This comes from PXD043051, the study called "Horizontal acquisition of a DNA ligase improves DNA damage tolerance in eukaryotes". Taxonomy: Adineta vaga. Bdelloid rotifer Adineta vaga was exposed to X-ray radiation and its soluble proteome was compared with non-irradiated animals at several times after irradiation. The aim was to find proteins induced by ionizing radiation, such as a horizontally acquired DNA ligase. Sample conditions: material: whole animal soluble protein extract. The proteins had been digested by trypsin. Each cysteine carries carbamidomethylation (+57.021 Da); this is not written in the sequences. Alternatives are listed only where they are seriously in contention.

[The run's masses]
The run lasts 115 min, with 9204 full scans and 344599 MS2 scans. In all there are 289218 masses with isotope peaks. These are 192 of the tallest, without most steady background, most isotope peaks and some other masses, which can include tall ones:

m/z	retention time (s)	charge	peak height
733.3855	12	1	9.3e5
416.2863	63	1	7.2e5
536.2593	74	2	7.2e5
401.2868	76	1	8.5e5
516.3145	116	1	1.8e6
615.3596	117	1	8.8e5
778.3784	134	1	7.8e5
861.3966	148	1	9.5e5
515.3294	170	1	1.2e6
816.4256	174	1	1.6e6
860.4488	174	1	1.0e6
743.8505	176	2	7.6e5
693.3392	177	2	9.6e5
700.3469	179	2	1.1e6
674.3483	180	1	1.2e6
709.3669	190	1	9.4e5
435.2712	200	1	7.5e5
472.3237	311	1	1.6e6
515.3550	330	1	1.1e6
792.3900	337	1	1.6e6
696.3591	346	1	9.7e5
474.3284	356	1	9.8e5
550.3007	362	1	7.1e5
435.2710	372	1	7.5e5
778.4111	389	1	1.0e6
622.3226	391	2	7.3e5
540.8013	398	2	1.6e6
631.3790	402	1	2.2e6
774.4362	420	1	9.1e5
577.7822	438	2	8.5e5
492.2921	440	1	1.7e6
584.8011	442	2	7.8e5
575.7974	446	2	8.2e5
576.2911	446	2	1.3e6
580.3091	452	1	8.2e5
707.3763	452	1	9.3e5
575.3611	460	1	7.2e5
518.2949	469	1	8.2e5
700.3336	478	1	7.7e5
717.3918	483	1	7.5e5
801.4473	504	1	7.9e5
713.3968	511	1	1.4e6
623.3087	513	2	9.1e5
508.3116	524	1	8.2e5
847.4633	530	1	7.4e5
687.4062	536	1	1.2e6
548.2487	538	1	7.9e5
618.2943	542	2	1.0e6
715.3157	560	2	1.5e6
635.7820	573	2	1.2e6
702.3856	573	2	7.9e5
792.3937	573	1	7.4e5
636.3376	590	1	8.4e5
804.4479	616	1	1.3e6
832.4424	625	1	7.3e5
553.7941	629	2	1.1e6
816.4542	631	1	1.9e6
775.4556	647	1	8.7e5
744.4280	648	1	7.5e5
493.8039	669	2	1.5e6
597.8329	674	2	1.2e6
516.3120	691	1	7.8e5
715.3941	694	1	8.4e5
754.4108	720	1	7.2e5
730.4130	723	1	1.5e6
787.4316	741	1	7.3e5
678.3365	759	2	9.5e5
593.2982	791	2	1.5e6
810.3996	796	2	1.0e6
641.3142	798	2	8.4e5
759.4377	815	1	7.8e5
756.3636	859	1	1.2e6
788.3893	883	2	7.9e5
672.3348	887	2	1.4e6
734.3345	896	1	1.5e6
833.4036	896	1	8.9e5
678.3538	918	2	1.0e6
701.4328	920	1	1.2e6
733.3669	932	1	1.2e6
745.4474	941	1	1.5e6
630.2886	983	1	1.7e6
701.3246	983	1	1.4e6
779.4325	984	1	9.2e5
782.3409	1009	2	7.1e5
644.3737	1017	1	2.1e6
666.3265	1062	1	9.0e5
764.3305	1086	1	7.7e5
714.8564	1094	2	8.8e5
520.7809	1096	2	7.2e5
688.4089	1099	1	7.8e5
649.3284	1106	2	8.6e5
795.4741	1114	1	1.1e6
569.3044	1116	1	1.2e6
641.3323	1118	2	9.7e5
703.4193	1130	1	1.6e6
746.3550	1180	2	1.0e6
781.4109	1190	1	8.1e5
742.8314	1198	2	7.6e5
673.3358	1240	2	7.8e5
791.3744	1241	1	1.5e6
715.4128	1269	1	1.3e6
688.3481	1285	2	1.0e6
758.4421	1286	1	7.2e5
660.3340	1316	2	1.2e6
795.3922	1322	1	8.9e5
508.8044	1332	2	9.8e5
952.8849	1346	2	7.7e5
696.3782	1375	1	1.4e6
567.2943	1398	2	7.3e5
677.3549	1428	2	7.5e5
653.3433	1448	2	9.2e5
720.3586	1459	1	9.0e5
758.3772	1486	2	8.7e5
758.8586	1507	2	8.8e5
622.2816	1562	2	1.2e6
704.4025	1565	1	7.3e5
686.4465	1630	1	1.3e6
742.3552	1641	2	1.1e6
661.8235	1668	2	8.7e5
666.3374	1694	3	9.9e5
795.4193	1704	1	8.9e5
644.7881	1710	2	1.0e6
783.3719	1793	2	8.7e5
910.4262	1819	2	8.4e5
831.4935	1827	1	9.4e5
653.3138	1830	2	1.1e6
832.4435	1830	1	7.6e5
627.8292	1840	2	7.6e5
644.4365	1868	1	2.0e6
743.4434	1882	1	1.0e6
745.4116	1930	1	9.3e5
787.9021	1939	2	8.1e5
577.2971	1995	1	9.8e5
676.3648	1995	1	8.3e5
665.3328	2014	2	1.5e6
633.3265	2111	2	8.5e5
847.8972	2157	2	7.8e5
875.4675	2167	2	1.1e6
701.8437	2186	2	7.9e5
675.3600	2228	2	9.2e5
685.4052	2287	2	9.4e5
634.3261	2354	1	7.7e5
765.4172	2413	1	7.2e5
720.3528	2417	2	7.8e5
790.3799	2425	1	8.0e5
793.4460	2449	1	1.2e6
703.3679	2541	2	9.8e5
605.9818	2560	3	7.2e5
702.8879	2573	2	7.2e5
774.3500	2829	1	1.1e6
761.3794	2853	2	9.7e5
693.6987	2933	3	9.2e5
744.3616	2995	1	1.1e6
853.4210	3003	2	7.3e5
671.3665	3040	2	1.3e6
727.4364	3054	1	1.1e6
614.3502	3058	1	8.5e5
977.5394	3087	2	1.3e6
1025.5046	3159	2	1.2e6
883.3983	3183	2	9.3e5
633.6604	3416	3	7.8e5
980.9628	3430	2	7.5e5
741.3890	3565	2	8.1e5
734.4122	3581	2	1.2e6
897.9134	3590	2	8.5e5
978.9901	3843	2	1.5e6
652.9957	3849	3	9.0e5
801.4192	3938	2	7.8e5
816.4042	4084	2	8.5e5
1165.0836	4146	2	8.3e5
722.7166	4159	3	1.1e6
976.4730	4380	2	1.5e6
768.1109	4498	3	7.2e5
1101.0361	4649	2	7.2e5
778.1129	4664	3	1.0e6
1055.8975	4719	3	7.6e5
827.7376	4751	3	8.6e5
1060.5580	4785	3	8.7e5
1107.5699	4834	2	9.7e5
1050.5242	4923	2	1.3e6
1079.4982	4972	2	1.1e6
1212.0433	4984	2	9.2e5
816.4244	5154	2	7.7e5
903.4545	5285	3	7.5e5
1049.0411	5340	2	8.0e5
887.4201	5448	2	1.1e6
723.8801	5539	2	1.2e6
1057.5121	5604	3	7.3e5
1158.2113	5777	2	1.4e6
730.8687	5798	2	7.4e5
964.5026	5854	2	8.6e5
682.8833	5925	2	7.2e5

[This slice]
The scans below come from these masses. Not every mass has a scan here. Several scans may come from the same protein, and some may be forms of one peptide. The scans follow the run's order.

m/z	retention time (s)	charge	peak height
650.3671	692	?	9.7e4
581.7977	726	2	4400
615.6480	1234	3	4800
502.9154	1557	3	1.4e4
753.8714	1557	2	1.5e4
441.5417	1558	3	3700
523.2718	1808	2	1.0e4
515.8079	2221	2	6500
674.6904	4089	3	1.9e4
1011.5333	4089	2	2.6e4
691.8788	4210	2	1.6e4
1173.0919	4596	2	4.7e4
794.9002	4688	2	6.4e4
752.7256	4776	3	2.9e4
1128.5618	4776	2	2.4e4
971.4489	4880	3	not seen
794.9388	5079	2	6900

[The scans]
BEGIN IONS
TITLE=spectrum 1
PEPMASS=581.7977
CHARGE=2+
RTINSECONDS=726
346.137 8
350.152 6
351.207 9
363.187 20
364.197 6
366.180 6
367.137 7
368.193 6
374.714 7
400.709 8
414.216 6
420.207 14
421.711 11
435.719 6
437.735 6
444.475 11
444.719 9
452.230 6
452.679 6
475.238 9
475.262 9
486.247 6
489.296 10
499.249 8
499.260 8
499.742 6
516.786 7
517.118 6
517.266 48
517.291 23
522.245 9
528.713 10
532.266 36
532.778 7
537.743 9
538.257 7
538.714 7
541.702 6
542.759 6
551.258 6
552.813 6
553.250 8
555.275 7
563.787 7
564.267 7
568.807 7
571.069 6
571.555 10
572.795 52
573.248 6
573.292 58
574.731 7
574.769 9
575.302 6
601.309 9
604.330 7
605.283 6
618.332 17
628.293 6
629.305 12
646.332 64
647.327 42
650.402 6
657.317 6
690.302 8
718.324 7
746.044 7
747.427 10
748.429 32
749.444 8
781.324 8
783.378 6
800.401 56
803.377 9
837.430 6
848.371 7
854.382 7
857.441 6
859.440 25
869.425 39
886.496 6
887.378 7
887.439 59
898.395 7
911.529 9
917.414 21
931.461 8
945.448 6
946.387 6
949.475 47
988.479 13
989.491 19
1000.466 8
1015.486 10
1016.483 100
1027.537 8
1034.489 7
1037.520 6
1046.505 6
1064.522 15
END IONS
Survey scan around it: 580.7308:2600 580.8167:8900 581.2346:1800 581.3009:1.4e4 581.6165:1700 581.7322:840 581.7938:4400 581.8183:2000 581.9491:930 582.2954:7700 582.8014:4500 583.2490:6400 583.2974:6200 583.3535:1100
Fragment ions:
m/z 1016.483: b9+
m/z 646.332: b5+
m/z 887.439: b8+
m/z 573.292: parent-NH3++
m/z 800.401: b7+
m/z 572.795: parent-H2O++
m/z 517.266: y5+
m/z 949.475: y8+
m/z 869.425: b8-H2O+
m/z 532.266: y9++
m/z 859.440: a8+
m/z 517.291: b4+
m/z 363.187: y3+
m/z 420.207: y4+
m/z 629.305: b5-NH3+
m/z 489.296: a4+
m/z 475.238: y8++
m/z 931.461: y8-H2O+
m/z 400.709: b7++
m/z 499.249: y5-H2O+
m/z 783.378: b7-NH3+
m/z 1046.505: y9-NH3+
m/z 499.742: b9-H2O++
m/z 628.293: y6-H2O+
Proposed peptide: VNFREPGSEK
Certainty: 0.99

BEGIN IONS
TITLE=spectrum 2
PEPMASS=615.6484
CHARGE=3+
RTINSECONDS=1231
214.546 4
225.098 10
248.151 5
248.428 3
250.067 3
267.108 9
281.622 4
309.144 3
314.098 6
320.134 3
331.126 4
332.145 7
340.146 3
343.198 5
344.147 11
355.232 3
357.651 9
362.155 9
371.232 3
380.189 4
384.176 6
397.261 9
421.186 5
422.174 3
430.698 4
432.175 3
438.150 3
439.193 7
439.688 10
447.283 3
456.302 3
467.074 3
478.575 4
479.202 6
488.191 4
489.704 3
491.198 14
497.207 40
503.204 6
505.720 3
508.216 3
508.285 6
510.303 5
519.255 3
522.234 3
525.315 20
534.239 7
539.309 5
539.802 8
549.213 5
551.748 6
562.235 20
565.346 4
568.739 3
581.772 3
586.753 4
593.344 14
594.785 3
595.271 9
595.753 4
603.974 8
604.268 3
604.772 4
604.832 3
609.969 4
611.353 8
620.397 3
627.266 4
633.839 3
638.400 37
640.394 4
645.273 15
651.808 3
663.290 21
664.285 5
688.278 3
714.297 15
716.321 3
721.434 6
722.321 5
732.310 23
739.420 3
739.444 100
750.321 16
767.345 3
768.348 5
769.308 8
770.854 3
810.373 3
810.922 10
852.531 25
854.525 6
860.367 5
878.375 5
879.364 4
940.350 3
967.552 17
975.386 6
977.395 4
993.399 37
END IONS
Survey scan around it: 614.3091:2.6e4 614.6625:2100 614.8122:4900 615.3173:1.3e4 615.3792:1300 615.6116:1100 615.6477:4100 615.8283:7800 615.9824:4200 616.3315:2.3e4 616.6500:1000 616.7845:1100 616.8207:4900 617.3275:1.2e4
Fragment ions:
m/z 739.444: y6+
m/z 638.400: y5+
m/z 852.531: y7+
m/z 525.315: y4+
m/z 967.552: y8+
m/z 491.198: b4+
m/z 344.147: b3-H2O+
m/z 225.098: b2+
m/z 397.261: y3+
m/z 362.155: b3+
m/z 539.802: y9-H2O++
m/z 439.193: b8++
m/z 508.285: y4-NH3+
m/z 721.434: y6-H2O+
m/z 343.198: int. TIQ
m/z 355.232: int. IQL
Proposed peptide: SHHEVTGEDITIQLHK selected as M+1
Certainty: 0.99

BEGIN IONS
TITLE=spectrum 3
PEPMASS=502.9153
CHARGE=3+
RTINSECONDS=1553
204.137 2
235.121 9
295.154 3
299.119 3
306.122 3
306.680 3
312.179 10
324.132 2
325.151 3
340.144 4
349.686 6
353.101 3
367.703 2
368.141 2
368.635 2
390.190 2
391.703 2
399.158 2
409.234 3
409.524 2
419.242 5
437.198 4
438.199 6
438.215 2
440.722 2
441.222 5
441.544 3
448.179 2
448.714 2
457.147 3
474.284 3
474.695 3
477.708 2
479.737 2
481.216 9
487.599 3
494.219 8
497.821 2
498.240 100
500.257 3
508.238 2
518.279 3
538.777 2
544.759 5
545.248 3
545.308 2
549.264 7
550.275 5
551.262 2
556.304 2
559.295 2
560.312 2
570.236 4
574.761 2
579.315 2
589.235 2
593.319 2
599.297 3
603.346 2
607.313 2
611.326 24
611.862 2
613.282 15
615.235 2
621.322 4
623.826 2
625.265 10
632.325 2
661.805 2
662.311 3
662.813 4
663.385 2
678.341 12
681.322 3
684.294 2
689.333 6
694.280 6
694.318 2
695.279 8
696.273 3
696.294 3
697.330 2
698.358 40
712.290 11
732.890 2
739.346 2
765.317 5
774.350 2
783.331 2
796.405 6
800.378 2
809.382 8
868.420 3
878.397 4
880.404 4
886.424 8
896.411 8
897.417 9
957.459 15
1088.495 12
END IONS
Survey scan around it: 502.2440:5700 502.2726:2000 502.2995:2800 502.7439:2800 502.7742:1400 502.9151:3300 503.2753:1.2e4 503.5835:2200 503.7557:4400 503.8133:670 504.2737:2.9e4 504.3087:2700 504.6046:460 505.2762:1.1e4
Fragment ions:
m/z 498.240: y4+
m/z 698.358: y6+
m/z 611.326: y5+
m/z 613.282: y11++
m/z 957.459: y9+
m/z 678.341: b7+
m/z 1088.495: y10+
m/z 312.179: y2+
m/z 481.216: y4-NH3+
m/z 235.121: int. PH
m/z 886.424: y8+
m/z 494.219: int. PHMAG
m/z 809.382: b8+
m/z 896.411: b9+
m/z 349.686: y6++
m/z 441.222: y3+
m/z 544.759: y10++
m/z 550.275: b5+
m/z 419.242: b4+
m/z 437.198: int. APHM
m/z 878.397: b9-H2O+
m/z 340.144: int. HMA
m/z 662.813: y12++ 13C2
m/z 621.322: b6+
m/z 295.154: y2-NH3+
m/z 681.322: y6-NH3+
m/z 868.420: y8-H2O+
m/z 662.311: y12++ 13C
m/z 306.122: int. GEH-H2O
m/z 441.544: y12+++
m/z 324.132: int. GEH
m/z 661.805: y12++
m/z 697.330: y13++
m/z 448.714: b9++
m/z 593.319: y5-H2O+
Proposed peptide: LAPHMAGMSIGEHR
Certainty: 0.99

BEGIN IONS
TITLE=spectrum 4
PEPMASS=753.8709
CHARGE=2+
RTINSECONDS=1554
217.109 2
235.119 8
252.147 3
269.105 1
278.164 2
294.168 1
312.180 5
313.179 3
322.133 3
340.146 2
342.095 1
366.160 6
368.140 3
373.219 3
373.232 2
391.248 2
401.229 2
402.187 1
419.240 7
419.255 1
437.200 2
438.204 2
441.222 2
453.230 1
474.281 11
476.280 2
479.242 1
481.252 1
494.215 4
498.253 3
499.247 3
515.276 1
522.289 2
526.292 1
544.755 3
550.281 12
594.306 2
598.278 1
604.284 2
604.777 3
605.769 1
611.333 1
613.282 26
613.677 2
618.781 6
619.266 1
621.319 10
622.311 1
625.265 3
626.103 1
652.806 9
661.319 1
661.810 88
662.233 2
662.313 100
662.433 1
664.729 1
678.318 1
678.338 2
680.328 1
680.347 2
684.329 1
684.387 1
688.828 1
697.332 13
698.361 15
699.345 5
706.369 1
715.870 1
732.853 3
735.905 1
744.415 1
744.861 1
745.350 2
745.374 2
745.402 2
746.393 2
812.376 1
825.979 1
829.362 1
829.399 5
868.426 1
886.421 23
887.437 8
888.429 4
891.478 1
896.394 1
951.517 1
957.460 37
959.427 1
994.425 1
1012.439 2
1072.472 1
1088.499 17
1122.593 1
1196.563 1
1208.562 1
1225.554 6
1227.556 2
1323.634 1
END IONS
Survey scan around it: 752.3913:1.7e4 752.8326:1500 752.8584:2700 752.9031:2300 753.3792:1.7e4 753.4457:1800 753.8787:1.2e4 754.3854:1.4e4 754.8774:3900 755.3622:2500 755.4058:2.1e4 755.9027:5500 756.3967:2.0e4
The same neutral mass as scan 3, at another charge and at about the same time. Recurring here: that scan's y6+, y8+, y9+, y10+, y10++, y11++, y12++ and y13++.
Fragment ions:
m/z 662.313: y12++ 13C
m/z 661.810: y12++
m/z 957.460: y9+
m/z 613.282: y11++
m/z 886.421: y8+
m/z 1088.499: y10+
m/z 698.361: y6+
m/z 697.332: y13++
m/z 550.281: b5+
m/z 621.319: b6+
m/z 652.806: y12-H2O++
m/z 235.119: int. PH
m/z 419.240: b4+
m/z 366.160: int. PHM
m/z 1225.554: y11+
m/z 829.399: y7+
m/z 312.180: y2+
m/z 494.215: int. PHMAG
m/z 544.755: y10++
m/z 678.338: b7+
m/z 604.284: y11-H2O++
m/z 441.222: y3+
m/z 401.229: b4-H2O+
m/z 522.289: a5+
m/z 594.306: y5-NH3+
m/z 340.146: int. HMA
m/z 391.248: a4+
m/z 680.347: y6-H2O+
m/z 437.200: int. APHM
m/z 745.350: parent-NH3++
m/z 294.168: y2-H2O+
m/z 269.105: int. HM
m/z 611.333: y5+
m/z 744.861: parent-H2O++
m/z 598.278: b12++
m/z 812.376: y7-NH3+
Proposed peptide: LAPHMAGMSIGEHR
Certainty: 0.99

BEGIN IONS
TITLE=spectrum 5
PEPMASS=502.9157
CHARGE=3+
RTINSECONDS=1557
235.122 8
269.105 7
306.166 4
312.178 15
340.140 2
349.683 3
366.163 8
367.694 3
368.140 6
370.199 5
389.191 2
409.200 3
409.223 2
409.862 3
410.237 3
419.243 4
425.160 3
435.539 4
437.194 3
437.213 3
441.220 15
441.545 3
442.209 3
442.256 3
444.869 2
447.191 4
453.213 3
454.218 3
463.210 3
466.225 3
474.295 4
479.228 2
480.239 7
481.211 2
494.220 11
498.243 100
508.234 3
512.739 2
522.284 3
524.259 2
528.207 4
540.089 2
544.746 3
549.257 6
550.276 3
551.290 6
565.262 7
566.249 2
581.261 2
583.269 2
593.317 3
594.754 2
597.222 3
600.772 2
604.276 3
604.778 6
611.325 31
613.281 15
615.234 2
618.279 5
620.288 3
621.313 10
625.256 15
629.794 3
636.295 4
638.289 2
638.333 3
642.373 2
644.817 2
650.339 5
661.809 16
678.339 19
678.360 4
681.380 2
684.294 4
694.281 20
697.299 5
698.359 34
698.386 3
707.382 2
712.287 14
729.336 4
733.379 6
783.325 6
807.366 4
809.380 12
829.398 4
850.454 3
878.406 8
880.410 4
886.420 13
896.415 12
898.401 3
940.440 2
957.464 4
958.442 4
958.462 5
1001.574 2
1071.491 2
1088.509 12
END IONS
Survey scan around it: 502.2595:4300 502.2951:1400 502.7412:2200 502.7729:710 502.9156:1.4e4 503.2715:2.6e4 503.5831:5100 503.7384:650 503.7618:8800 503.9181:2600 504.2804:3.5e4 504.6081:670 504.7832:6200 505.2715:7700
The same precursor as scan 3 and at about the same time. Shared peaks include scan 3's y6+, y6++, y8+, y9+, y10+, y10++, y11++ and y12++.
Fragment ions:
m/z 498.243: y4+
m/z 698.359: y6+
m/z 611.325: y5+
m/z 678.339: b7+
m/z 661.809: y12++
m/z 625.256: int. PHMAGM
m/z 312.178: y2+
m/z 613.281: y11++
m/z 441.220: y3+
m/z 886.420: y8+
m/z 1088.509: y10+
m/z 896.415: b9+
m/z 809.380: b8+
m/z 494.220: int. PHMAG
m/z 621.313: b6+
m/z 878.406: b9-H2O+
m/z 269.105: int. HM
m/z 829.398: y7+
m/z 306.166: y5++
m/z 957.464: y9+
m/z 419.243: b4+
m/z 437.213: int. IGEH
m/z 604.276: y11-H2O++
m/z 550.276: b5+
m/z 593.317: y5-H2O+
m/z 522.284: a5+
m/z 544.746: y10++
m/z 437.194: int. APHM
m/z 349.683: y6++
m/z 481.211: y4-NH3+
m/z 940.440: y9-NH3+
m/z 479.228: y9++
Proposed peptide: LAPHMAGMSIGEHR
Certainty: 0.99

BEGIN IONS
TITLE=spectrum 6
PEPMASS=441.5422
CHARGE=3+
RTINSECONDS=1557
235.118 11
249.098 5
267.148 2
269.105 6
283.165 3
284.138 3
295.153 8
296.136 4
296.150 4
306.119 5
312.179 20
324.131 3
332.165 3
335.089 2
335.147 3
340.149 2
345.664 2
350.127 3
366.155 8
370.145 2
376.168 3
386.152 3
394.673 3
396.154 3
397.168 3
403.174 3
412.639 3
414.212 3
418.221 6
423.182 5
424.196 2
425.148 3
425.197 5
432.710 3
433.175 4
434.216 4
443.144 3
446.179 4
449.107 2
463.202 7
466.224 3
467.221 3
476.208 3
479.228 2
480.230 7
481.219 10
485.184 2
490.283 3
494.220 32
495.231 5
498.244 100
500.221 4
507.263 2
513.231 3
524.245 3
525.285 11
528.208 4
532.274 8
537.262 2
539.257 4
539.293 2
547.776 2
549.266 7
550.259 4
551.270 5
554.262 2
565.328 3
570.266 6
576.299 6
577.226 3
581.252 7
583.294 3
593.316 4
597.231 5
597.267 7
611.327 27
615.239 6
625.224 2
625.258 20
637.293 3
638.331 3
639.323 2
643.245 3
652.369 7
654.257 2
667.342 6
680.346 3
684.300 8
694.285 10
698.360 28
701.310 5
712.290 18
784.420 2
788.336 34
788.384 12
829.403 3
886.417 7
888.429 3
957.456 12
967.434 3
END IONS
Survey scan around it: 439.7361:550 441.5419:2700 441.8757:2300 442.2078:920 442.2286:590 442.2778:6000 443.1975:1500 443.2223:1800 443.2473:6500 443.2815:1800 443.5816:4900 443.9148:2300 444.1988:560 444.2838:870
Compared with scan 3, this peptide measures about 184.12 Da lighter. The two peak together, so the shorter may have broken off the longer in the ion source. Shared peaks include scan 3's y2+, y4+, y5+, y6+, y8+ and y9+. Shifted by that mass: that scan's b4+ to 235.118 (b2+ here), b5+ to 366.155 (b3+ here), b7+ to 494.220 (b5+ here), b8+ to 625.258 (b6+ here), b9+ to 712.290 (b7+ here).
Fragment ions:
m/z 498.244: y4+
m/z 494.220: b5+
m/z 698.360: y6+
m/z 611.327: y5+
m/z 312.179: y2+
m/z 625.258: b6+
m/z 712.290: b7+
m/z 957.456: y9+
m/z 235.118: b2+
m/z 481.219: y4-NH3+
m/z 694.285: b7-H2O+
m/z 295.153: y2-NH3+
m/z 366.155: b3+
m/z 886.417: y8+
m/z 597.267: a6+
m/z 480.230: y4-H2O+
m/z 269.105: int. HM
m/z 306.119: int. GEH-H2O
m/z 593.316: y5-H2O+
m/z 476.208: b5-H2O+
m/z 324.131: int. GEH
m/z 397.168: int. HMAG
m/z 466.224: a5+
m/z 332.165: int. MSI
m/z 680.346: y6-H2O+
m/z 829.403: y7+
m/z 424.196: y3-NH3+
m/z 479.228: y9++
Proposed peptide: PHMAGMSIGEHR
Certainty: 0.99

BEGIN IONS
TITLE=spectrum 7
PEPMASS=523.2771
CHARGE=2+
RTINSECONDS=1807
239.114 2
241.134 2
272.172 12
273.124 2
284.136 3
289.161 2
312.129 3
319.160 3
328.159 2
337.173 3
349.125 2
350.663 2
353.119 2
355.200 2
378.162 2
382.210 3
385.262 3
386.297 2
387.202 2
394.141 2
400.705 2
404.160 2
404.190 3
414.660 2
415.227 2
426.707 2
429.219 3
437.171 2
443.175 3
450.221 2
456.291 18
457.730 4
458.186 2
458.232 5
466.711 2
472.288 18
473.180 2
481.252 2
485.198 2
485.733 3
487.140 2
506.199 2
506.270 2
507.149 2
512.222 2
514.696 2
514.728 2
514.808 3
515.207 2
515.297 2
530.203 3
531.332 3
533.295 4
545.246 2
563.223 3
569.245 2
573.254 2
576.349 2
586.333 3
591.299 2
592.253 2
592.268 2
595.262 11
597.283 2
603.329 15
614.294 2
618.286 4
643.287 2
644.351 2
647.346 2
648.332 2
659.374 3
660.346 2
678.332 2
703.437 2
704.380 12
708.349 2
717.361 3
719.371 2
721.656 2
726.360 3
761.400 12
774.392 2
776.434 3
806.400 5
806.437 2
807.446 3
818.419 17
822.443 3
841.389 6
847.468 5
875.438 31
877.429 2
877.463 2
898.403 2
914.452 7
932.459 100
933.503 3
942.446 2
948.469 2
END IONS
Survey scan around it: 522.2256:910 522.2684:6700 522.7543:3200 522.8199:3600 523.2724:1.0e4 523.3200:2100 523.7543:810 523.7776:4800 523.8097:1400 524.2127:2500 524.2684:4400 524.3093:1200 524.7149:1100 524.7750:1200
Fragment ions:
m/z 932.459: y10+
m/z 875.438: y9+
m/z 472.288: y4+
m/z 818.419: y8+
m/z 603.329: y5+
m/z 761.400: y7+
m/z 272.172: y2+
m/z 704.380: y6+
m/z 914.452: y10-H2O+
m/z 457.730: y10-H2O++
m/z 385.262: y3+
m/z 429.219: y9-H2O++
m/z 643.287: b8-H2O+
m/z 774.392: b9+
m/z 400.705: y8-H2O++
Proposed peptide: IGGGGTMSIPR
Certainty: 0.99

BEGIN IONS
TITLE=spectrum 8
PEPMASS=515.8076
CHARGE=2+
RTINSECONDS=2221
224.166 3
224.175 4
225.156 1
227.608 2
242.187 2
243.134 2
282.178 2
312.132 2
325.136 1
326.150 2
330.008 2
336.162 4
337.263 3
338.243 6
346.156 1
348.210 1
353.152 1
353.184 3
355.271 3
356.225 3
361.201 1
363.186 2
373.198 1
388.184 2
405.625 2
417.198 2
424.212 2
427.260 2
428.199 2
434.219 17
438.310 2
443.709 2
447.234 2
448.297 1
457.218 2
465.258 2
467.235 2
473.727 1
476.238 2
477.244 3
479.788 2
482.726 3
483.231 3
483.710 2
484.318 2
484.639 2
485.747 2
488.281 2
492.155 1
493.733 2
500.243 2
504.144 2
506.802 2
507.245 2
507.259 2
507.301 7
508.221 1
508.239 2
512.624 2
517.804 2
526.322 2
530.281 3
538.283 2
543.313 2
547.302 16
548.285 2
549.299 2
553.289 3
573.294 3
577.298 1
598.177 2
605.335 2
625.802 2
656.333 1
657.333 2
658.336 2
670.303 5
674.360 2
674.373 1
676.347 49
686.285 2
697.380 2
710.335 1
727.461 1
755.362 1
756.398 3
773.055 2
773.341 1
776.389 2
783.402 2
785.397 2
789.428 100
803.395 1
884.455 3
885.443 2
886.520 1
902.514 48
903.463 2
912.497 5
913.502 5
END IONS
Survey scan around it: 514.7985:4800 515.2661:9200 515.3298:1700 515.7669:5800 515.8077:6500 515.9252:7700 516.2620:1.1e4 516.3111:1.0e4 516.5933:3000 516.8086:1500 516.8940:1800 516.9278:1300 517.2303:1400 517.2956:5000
Fragment ions:
m/z 789.428: y7+
m/z 676.347: y6+
m/z 902.514: y8+
m/z 434.219: y4+
m/z 547.302: y5+
m/z 507.301: parent-NH3++
m/z 338.243: b3-NH3+
m/z 224.175: b2-H2O+
m/z 530.281: y5-NH3+
m/z 355.271: b3+
m/z 337.263: b3-H2O+
m/z 506.802: parent-H2O++
m/z 484.318: b4+
m/z 363.186: y3+
m/z 658.336: y6-H2O+
m/z 417.198: y4-NH3+
m/z 243.134: int. LE
m/z 242.187: b2+
m/z 346.156: y3-NH3+
Proposed peptide: KLLELAGMR
Certainty: 0.99

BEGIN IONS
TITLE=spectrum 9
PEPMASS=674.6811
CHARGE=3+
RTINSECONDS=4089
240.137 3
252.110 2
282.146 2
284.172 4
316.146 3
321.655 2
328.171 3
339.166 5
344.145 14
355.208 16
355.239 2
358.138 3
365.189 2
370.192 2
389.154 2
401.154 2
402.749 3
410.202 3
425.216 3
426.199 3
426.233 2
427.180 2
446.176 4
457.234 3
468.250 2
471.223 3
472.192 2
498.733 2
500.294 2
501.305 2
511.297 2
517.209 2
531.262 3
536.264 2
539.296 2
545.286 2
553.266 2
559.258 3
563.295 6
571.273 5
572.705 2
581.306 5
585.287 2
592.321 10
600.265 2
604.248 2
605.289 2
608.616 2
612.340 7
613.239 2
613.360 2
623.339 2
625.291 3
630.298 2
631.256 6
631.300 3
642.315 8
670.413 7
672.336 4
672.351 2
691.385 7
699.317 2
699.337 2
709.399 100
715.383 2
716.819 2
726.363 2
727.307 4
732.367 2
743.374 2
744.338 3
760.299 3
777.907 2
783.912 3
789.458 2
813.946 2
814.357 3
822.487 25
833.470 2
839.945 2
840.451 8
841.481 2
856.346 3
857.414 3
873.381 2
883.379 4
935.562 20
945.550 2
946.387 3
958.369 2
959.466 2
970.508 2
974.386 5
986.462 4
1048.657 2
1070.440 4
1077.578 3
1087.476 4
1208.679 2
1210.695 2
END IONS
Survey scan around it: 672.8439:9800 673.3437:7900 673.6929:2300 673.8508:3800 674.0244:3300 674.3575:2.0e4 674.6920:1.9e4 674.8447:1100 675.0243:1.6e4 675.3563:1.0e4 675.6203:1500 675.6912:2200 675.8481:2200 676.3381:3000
Fragment ions:
m/z 709.399: y7+
m/z 822.487: y8+
m/z 935.562: y9+
m/z 355.208: y3+
m/z 344.145: b3+
m/z 642.315: b6+
m/z 691.385: y7-H2O+
m/z 612.340: y6+
m/z 563.295: int. PTGVAH
m/z 974.386: b9+
m/z 571.273: b5+
m/z 284.172: y2+
m/z 1087.476: b10+
m/z 1070.440: b10-NH3+
m/z 316.146: a3+
m/z 625.291: b6-NH3+
m/z 457.234: b4+
m/z 358.138: int. NAGD
m/z 814.357: b8+
m/z 946.387: a9+
m/z 511.297: y5+
m/z 1208.679: y11+
m/z 1048.657: y10+
m/z 500.294: int. CILI
m/z 699.337: b7+
m/z 553.266: b5-H2O+
m/z 839.945: y16++
m/z 426.233: int. PTGVA
Proposed peptide: DVELNAGDCILIPTGVAHK
Certainty: 0.99

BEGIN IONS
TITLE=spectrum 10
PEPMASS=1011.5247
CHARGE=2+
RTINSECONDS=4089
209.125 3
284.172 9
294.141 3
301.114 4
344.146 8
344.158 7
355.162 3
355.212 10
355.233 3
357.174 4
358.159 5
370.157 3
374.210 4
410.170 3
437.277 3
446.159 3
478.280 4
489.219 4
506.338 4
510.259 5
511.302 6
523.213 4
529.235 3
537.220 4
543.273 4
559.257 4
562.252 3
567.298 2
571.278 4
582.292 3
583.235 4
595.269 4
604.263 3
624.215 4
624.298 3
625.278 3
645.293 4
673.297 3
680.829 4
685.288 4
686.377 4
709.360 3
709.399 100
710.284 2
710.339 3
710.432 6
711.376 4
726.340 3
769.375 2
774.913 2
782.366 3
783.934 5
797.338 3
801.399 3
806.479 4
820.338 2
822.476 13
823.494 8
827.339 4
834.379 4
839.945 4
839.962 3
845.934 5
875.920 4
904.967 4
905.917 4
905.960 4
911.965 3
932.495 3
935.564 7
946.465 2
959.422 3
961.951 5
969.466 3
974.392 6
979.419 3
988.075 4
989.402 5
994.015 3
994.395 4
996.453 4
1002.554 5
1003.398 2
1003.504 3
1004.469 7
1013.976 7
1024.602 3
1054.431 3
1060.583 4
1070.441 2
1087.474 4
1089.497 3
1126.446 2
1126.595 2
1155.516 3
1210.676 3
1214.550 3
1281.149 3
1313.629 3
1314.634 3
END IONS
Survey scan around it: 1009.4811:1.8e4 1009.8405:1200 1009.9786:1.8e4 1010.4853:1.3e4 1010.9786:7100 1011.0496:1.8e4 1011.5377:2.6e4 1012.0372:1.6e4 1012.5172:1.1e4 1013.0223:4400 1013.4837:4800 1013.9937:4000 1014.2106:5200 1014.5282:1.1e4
Same neutral mass as scan 9, at another charge and at about the same time. The peaks in common include scan 9's b10+, y2+, y3+, y5+, y7+, y8+, y9+ and y16++.
Fragment ions:
m/z 709.399: y7+
m/z 822.476: y8+
m/z 355.212: y3+
m/z 284.172: y2+
m/z 344.146: b3+
m/z 935.564: y9+
m/z 511.302: y5+
m/z 974.392: b9+
m/z 1087.474: b10+
m/z 571.278: b5+
m/z 839.945: y16++
m/z 357.174: int. ELN
m/z 1314.634: b12+ 13C
m/z 625.278: b6-NH3+
m/z 624.298: b6-H2O+
m/z 797.338: b8-NH3+
m/z 1313.629: b12+
m/z 1070.441: b10-NH3+
Proposed peptide: DVELNAGDCILIPTGVAHK
Certainty: 0.99

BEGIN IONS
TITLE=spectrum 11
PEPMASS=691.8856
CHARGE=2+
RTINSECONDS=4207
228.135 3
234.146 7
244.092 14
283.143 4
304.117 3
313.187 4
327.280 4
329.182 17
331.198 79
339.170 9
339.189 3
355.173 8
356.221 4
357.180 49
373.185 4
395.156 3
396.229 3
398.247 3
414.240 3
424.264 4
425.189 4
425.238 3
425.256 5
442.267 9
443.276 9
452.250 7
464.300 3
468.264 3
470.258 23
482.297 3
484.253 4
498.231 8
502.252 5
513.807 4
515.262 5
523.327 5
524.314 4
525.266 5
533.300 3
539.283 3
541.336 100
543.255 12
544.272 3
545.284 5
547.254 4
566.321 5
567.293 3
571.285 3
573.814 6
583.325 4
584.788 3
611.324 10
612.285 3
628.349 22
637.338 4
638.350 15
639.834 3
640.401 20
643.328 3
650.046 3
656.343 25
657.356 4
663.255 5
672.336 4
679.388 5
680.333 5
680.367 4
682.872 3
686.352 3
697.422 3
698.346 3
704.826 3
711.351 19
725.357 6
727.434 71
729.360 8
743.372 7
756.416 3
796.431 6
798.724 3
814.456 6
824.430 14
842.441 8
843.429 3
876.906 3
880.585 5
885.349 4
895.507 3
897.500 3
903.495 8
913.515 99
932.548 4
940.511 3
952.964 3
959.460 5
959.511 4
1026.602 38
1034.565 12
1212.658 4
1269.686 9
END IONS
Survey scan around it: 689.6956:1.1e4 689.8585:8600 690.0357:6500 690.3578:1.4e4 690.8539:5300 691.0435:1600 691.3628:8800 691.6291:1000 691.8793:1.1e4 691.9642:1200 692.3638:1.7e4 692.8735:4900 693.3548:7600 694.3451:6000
Fragment ions:
m/z 541.336: y5+
m/z 913.515: y8+
m/z 331.198: y3+
m/z 727.434: y7+
m/z 357.180: b4+
m/z 1026.602: y9+
m/z 656.343: b6+
m/z 470.258: b5+
m/z 628.349: a6+
m/z 640.401: y6+
m/z 329.182: a4+
m/z 244.092: int. GGE
m/z 824.430: b8-H2O+
m/z 1034.565: b10-H2O+
m/z 1269.686: y12+
m/z 442.267: a5+
m/z 339.170: b4-H2O+
m/z 842.441: b8+
m/z 234.146: y2+
m/z 452.250: b5-H2O+
m/z 743.372: b7+
m/z 725.357: b7-H2O+
m/z 523.327: y5-H2O+
m/z 313.187: y3-H2O+
m/z 1212.658: y11+
m/z 373.185: int. WSV
m/z 524.314: y5-NH3+
m/z 513.807: y9++
m/z 228.135: b3+
m/z 895.507: y8-H2O+
Proposed peptide: LGGEIWSVPIPSK
Certainty: 0.99

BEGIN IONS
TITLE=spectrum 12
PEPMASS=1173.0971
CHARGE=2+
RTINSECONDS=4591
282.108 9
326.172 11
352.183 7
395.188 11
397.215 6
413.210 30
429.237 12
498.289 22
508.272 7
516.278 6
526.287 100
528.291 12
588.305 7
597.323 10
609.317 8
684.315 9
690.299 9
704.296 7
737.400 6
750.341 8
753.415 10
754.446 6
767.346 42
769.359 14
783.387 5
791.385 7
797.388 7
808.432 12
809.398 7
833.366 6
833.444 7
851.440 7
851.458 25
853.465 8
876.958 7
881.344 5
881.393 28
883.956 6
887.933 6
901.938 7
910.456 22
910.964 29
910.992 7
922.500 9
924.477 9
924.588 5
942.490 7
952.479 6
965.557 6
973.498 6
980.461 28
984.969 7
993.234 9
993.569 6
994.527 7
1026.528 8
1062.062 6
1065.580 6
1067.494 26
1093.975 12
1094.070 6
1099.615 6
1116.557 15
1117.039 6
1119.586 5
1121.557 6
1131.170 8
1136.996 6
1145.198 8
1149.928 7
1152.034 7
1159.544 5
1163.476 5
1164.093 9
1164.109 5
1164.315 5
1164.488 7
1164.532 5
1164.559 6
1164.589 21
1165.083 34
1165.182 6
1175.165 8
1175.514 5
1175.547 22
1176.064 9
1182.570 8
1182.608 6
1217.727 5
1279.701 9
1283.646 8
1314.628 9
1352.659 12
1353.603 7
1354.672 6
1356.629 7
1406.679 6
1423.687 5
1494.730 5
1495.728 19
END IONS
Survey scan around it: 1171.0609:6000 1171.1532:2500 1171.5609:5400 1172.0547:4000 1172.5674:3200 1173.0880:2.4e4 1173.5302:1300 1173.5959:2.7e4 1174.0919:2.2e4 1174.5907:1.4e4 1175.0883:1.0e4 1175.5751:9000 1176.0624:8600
Fragment ions: none
Proposed peptide: unidentified

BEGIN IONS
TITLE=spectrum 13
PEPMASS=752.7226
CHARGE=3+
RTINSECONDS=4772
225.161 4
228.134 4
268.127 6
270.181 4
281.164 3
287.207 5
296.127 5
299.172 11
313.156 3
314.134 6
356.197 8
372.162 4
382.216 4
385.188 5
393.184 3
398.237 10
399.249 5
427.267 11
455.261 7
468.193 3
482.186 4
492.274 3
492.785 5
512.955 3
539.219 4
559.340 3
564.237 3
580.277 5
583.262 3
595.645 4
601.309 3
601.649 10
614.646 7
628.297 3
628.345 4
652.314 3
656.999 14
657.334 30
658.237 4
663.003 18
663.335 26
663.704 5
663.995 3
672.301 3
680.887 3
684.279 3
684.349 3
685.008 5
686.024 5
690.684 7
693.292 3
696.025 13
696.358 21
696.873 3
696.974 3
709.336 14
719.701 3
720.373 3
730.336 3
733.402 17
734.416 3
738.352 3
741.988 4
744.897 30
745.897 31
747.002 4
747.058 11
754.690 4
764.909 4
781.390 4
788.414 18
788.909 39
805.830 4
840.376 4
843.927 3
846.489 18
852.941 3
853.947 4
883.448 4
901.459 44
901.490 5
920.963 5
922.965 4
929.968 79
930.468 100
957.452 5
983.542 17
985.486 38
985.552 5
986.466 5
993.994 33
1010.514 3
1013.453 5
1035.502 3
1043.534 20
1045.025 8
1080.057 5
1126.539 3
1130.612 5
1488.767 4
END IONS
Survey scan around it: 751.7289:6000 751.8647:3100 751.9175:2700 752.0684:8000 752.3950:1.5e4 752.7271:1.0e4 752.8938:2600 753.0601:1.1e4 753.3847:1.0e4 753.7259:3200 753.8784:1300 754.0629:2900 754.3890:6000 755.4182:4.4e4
Fragment ions:
m/z 930.468: y16++ 13C
m/z 929.968: y16++
m/z 901.459: y15++
m/z 985.486: y17-NH3++
m/z 993.994: y17++
m/z 744.897: y12++
m/z 663.335: b7-H2O+
m/z 696.358: y11++
m/z 1043.534: y18++
m/z 663.003: y17+++
m/z 788.414: y13++
m/z 846.489: y7+
m/z 983.542: y8+
m/z 733.402: y6+
m/z 696.025: y18+++
m/z 427.267: a5+
m/z 299.172: int. AVQ
m/z 747.058: parent-NH3+++
m/z 398.237: b4+
m/z 455.261: b5+
m/z 314.134: int. PES
m/z 920.963: y16-H2O++
m/z 296.127: int. PES-H2O
m/z 1130.612: y9+
m/z 228.134: int. VQ
m/z 270.181: b3+
m/z 1488.767: y12+
m/z 719.701: y19+++
m/z 492.274: y8++
m/z 1126.539: b11+
m/z 843.927: y14-H2O++
m/z 672.301: int. PESPNF
m/z 852.941: y14++
Proposed peptide: VAVQGPESPNFFHLSNLIMR
Certainty: 0.99

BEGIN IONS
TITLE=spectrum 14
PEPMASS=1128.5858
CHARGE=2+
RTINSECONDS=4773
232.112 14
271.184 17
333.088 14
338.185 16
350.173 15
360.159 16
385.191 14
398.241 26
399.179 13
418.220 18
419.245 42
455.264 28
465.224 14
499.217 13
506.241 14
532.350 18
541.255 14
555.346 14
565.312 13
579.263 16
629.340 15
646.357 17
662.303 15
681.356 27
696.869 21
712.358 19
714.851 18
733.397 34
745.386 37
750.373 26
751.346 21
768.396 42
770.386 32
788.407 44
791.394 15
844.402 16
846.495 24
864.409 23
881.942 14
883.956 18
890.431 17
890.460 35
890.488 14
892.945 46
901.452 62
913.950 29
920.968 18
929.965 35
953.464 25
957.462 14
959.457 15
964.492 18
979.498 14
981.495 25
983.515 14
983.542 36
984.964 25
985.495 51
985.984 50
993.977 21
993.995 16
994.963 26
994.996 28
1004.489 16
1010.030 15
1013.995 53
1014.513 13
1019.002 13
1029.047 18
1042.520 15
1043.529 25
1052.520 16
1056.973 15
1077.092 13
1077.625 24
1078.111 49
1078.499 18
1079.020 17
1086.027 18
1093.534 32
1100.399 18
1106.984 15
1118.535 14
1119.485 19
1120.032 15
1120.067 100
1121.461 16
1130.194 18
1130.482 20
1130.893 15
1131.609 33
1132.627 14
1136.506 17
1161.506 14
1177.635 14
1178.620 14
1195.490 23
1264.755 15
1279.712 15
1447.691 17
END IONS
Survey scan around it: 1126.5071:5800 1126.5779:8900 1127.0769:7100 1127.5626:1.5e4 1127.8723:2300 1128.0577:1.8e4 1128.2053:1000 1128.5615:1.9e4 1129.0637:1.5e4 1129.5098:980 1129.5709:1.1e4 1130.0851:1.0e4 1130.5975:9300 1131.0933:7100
Same neutral mass as scan 13, in a different charge state and at about the same time. The peaks in common include that scan's y6+, y7+, y8+, y13++, y15++, y16++, y17++ and y18++.
Fragment ions:
m/z 1120.067: parent-NH3++
m/z 901.452: y15++
m/z 985.495: y17-NH3++
m/z 892.945: y15-NH3++
m/z 788.407: y13++
m/z 768.396: b8+
m/z 419.245: y3+
m/z 983.542: y8+
m/z 929.965: y16++
m/z 733.397: y6+
m/z 455.264: b5+
m/z 681.356: b7+
m/z 750.373: b8-H2O+
m/z 398.241: b4+
m/z 1043.529: y18++
m/z 846.495: y7+
m/z 920.968: y16-H2O++
m/z 844.402: y14-NH3++
m/z 993.995: y17++
m/z 338.185: int. HLS
m/z 629.340: y5-NH3+
m/z 506.241: int. PNFF
m/z 979.498: b10+
Proposed peptide: VAVQGPESPNFFHLSNLIMR
Certainty: 0.99

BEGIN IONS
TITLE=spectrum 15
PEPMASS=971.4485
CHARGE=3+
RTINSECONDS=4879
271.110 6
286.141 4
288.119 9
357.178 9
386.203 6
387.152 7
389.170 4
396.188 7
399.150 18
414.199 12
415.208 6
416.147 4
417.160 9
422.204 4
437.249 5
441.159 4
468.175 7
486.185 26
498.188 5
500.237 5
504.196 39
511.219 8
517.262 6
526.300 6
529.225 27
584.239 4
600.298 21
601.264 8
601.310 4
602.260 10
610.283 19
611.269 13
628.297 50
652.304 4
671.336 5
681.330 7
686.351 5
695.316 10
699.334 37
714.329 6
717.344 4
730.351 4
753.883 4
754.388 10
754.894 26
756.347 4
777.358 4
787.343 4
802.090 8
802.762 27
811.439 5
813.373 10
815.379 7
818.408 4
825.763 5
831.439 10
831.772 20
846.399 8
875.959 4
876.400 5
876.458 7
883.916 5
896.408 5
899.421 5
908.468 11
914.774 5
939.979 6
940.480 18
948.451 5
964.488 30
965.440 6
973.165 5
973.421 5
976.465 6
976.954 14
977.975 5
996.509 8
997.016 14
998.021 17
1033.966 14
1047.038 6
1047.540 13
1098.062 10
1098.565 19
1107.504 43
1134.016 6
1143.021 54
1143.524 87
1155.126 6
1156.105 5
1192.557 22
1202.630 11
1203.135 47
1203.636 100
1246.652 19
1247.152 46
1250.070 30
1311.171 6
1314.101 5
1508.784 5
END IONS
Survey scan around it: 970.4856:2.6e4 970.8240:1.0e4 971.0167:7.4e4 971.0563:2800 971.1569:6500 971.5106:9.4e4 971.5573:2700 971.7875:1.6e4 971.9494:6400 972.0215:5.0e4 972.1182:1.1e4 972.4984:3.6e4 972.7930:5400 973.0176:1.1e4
Fragment ions:
m/z 1143.524: y20++ 13C
m/z 1143.021: y20++
m/z 628.297: b6+
m/z 1107.504: y19++
m/z 699.334: b7+
m/z 1250.070: y22++
m/z 529.225: b5+
m/z 1192.557: y21++
m/z 600.298: a6+
m/z 610.283: b6-H2O+
m/z 1033.966: y18++
m/z 611.269: b6-NH3+
m/z 414.199: b4+
m/z 813.373: y7+
m/z 695.316: y12++
m/z 357.178: int. DLQ
m/z 846.399: b8+
m/z 511.219: b5-H2O+
m/z 396.188: b4-H2O+
m/z 386.203: a4+
m/z 965.440: parent-H2O+++
m/z 976.465: y17++
m/z 526.300: y4+
m/z 1134.016: y20-H2O++
m/z 671.336: a7+
m/z 1314.101: y23++
m/z 883.916: y15++
m/z 876.400: y23+++
m/z 818.408: a8+
m/z 286.141: b3+
m/z 756.347: y6+
Proposed peptide: GDLQDVAFDGQTLYSFNDLGDDHEIK
Certainty: 0.90

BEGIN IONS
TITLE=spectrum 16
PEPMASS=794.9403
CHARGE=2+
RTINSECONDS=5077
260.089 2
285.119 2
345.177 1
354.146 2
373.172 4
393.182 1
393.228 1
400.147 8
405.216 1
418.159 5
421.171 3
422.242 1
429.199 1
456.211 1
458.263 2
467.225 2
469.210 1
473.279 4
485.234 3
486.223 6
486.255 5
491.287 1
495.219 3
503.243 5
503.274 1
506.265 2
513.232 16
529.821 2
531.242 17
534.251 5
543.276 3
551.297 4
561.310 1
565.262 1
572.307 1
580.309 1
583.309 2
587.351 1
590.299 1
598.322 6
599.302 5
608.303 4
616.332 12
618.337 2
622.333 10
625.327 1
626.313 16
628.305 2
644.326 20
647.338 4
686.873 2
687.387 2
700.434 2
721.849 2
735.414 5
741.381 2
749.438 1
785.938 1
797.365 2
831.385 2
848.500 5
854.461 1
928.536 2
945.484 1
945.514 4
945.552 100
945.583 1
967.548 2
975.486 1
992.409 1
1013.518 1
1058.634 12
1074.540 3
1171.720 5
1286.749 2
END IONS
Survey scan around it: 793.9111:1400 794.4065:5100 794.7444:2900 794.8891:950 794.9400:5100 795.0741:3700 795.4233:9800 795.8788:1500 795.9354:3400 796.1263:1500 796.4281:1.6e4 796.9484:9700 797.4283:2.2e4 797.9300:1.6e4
Fragment ions:
m/z 945.552: y8+
m/z 644.326: b7+
m/z 531.242: b6+
m/z 626.313: b7-H2O+
m/z 513.232: b6-H2O+
m/z 1058.634: y9+
m/z 616.332: a7+
m/z 622.333: y5+
m/z 848.500: y7+
m/z 735.414: y6+
m/z 503.243: a6+
m/z 473.279: y8++
m/z 551.297: y4+
m/z 373.172: int. SGEV
m/z 928.536: y8-NH3+
m/z 285.119: b4-H2O+
m/z 741.381: b8+
m/z 1286.749: y11+
m/z 529.821: y9++
m/z 967.548: b10+
m/z 785.938: parent-H2O++
m/z 854.461: b9+
Proposed peptide: GTSGEVIPLIANYVR
Certainty: 0.99

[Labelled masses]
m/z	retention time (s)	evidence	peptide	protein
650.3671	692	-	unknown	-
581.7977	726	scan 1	VNFREPGSEK	Uncharacterized protein (A0A813THE0)
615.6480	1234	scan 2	SHHEVTGEDITIQLHK selected as M+1	a variant or close relative of Uncharacterized protein (A0A813THE0)
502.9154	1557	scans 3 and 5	LAPHMAGMSIGEHR	Uncharacterized protein (A0A813THE0)
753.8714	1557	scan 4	LAPHMAGMSIGEHR	Uncharacterized protein (A0A813THE0)
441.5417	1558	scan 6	PHMAGMSIGEHR	Uncharacterized protein (A0A813THE0)
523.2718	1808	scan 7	IGGGGTMSIPR	Uncharacterized protein (A0A813THE0)
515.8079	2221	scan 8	KLLELAGMR	Uncharacterized protein (A0A813THE0)
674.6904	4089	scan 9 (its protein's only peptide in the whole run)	DVELNAGDCILIPTGVAHK	Cupin type-1 domain-containing protein (A0A814ZAG6) (rests on one peptide)
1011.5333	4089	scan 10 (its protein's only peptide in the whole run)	DVELNAGDCILIPTGVAHK	Cupin type-1 domain-containing protein (A0A814ZAG6) (rests on one peptide)
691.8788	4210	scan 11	LGGEIWSVPIPSK	a variant or close relative of Uncharacterized protein (A0A813THE0)
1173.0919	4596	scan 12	unknown	-
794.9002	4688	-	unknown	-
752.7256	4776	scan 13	VAVQGPESPNFFHLSNLIMR	a variant or close relative of Uncharacterized protein (A0A813THE0)
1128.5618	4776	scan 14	VAVQGPESPNFFHLSNLIMR	a variant or close relative of Uncharacterized protein (A0A813THE0)
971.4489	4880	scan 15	GDLQDVAFDGQTLYSFNDLGDDHEIK	Uncharacterized protein (A0A813THE0)
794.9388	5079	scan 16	GTSGEVIPLIANYVR	a variant or close relative of Uncharacterized protein (A0A813THE0)

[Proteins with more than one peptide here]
- Scans 1, 2, 3, 4, 5, 6, 7, 8, 11, 13, 14, 15 and 16: 10 peptides of Uncharacterized protein (EDS130_LOCUS5270, A0A813THE0, Adineta ricciae) or of its close relatives.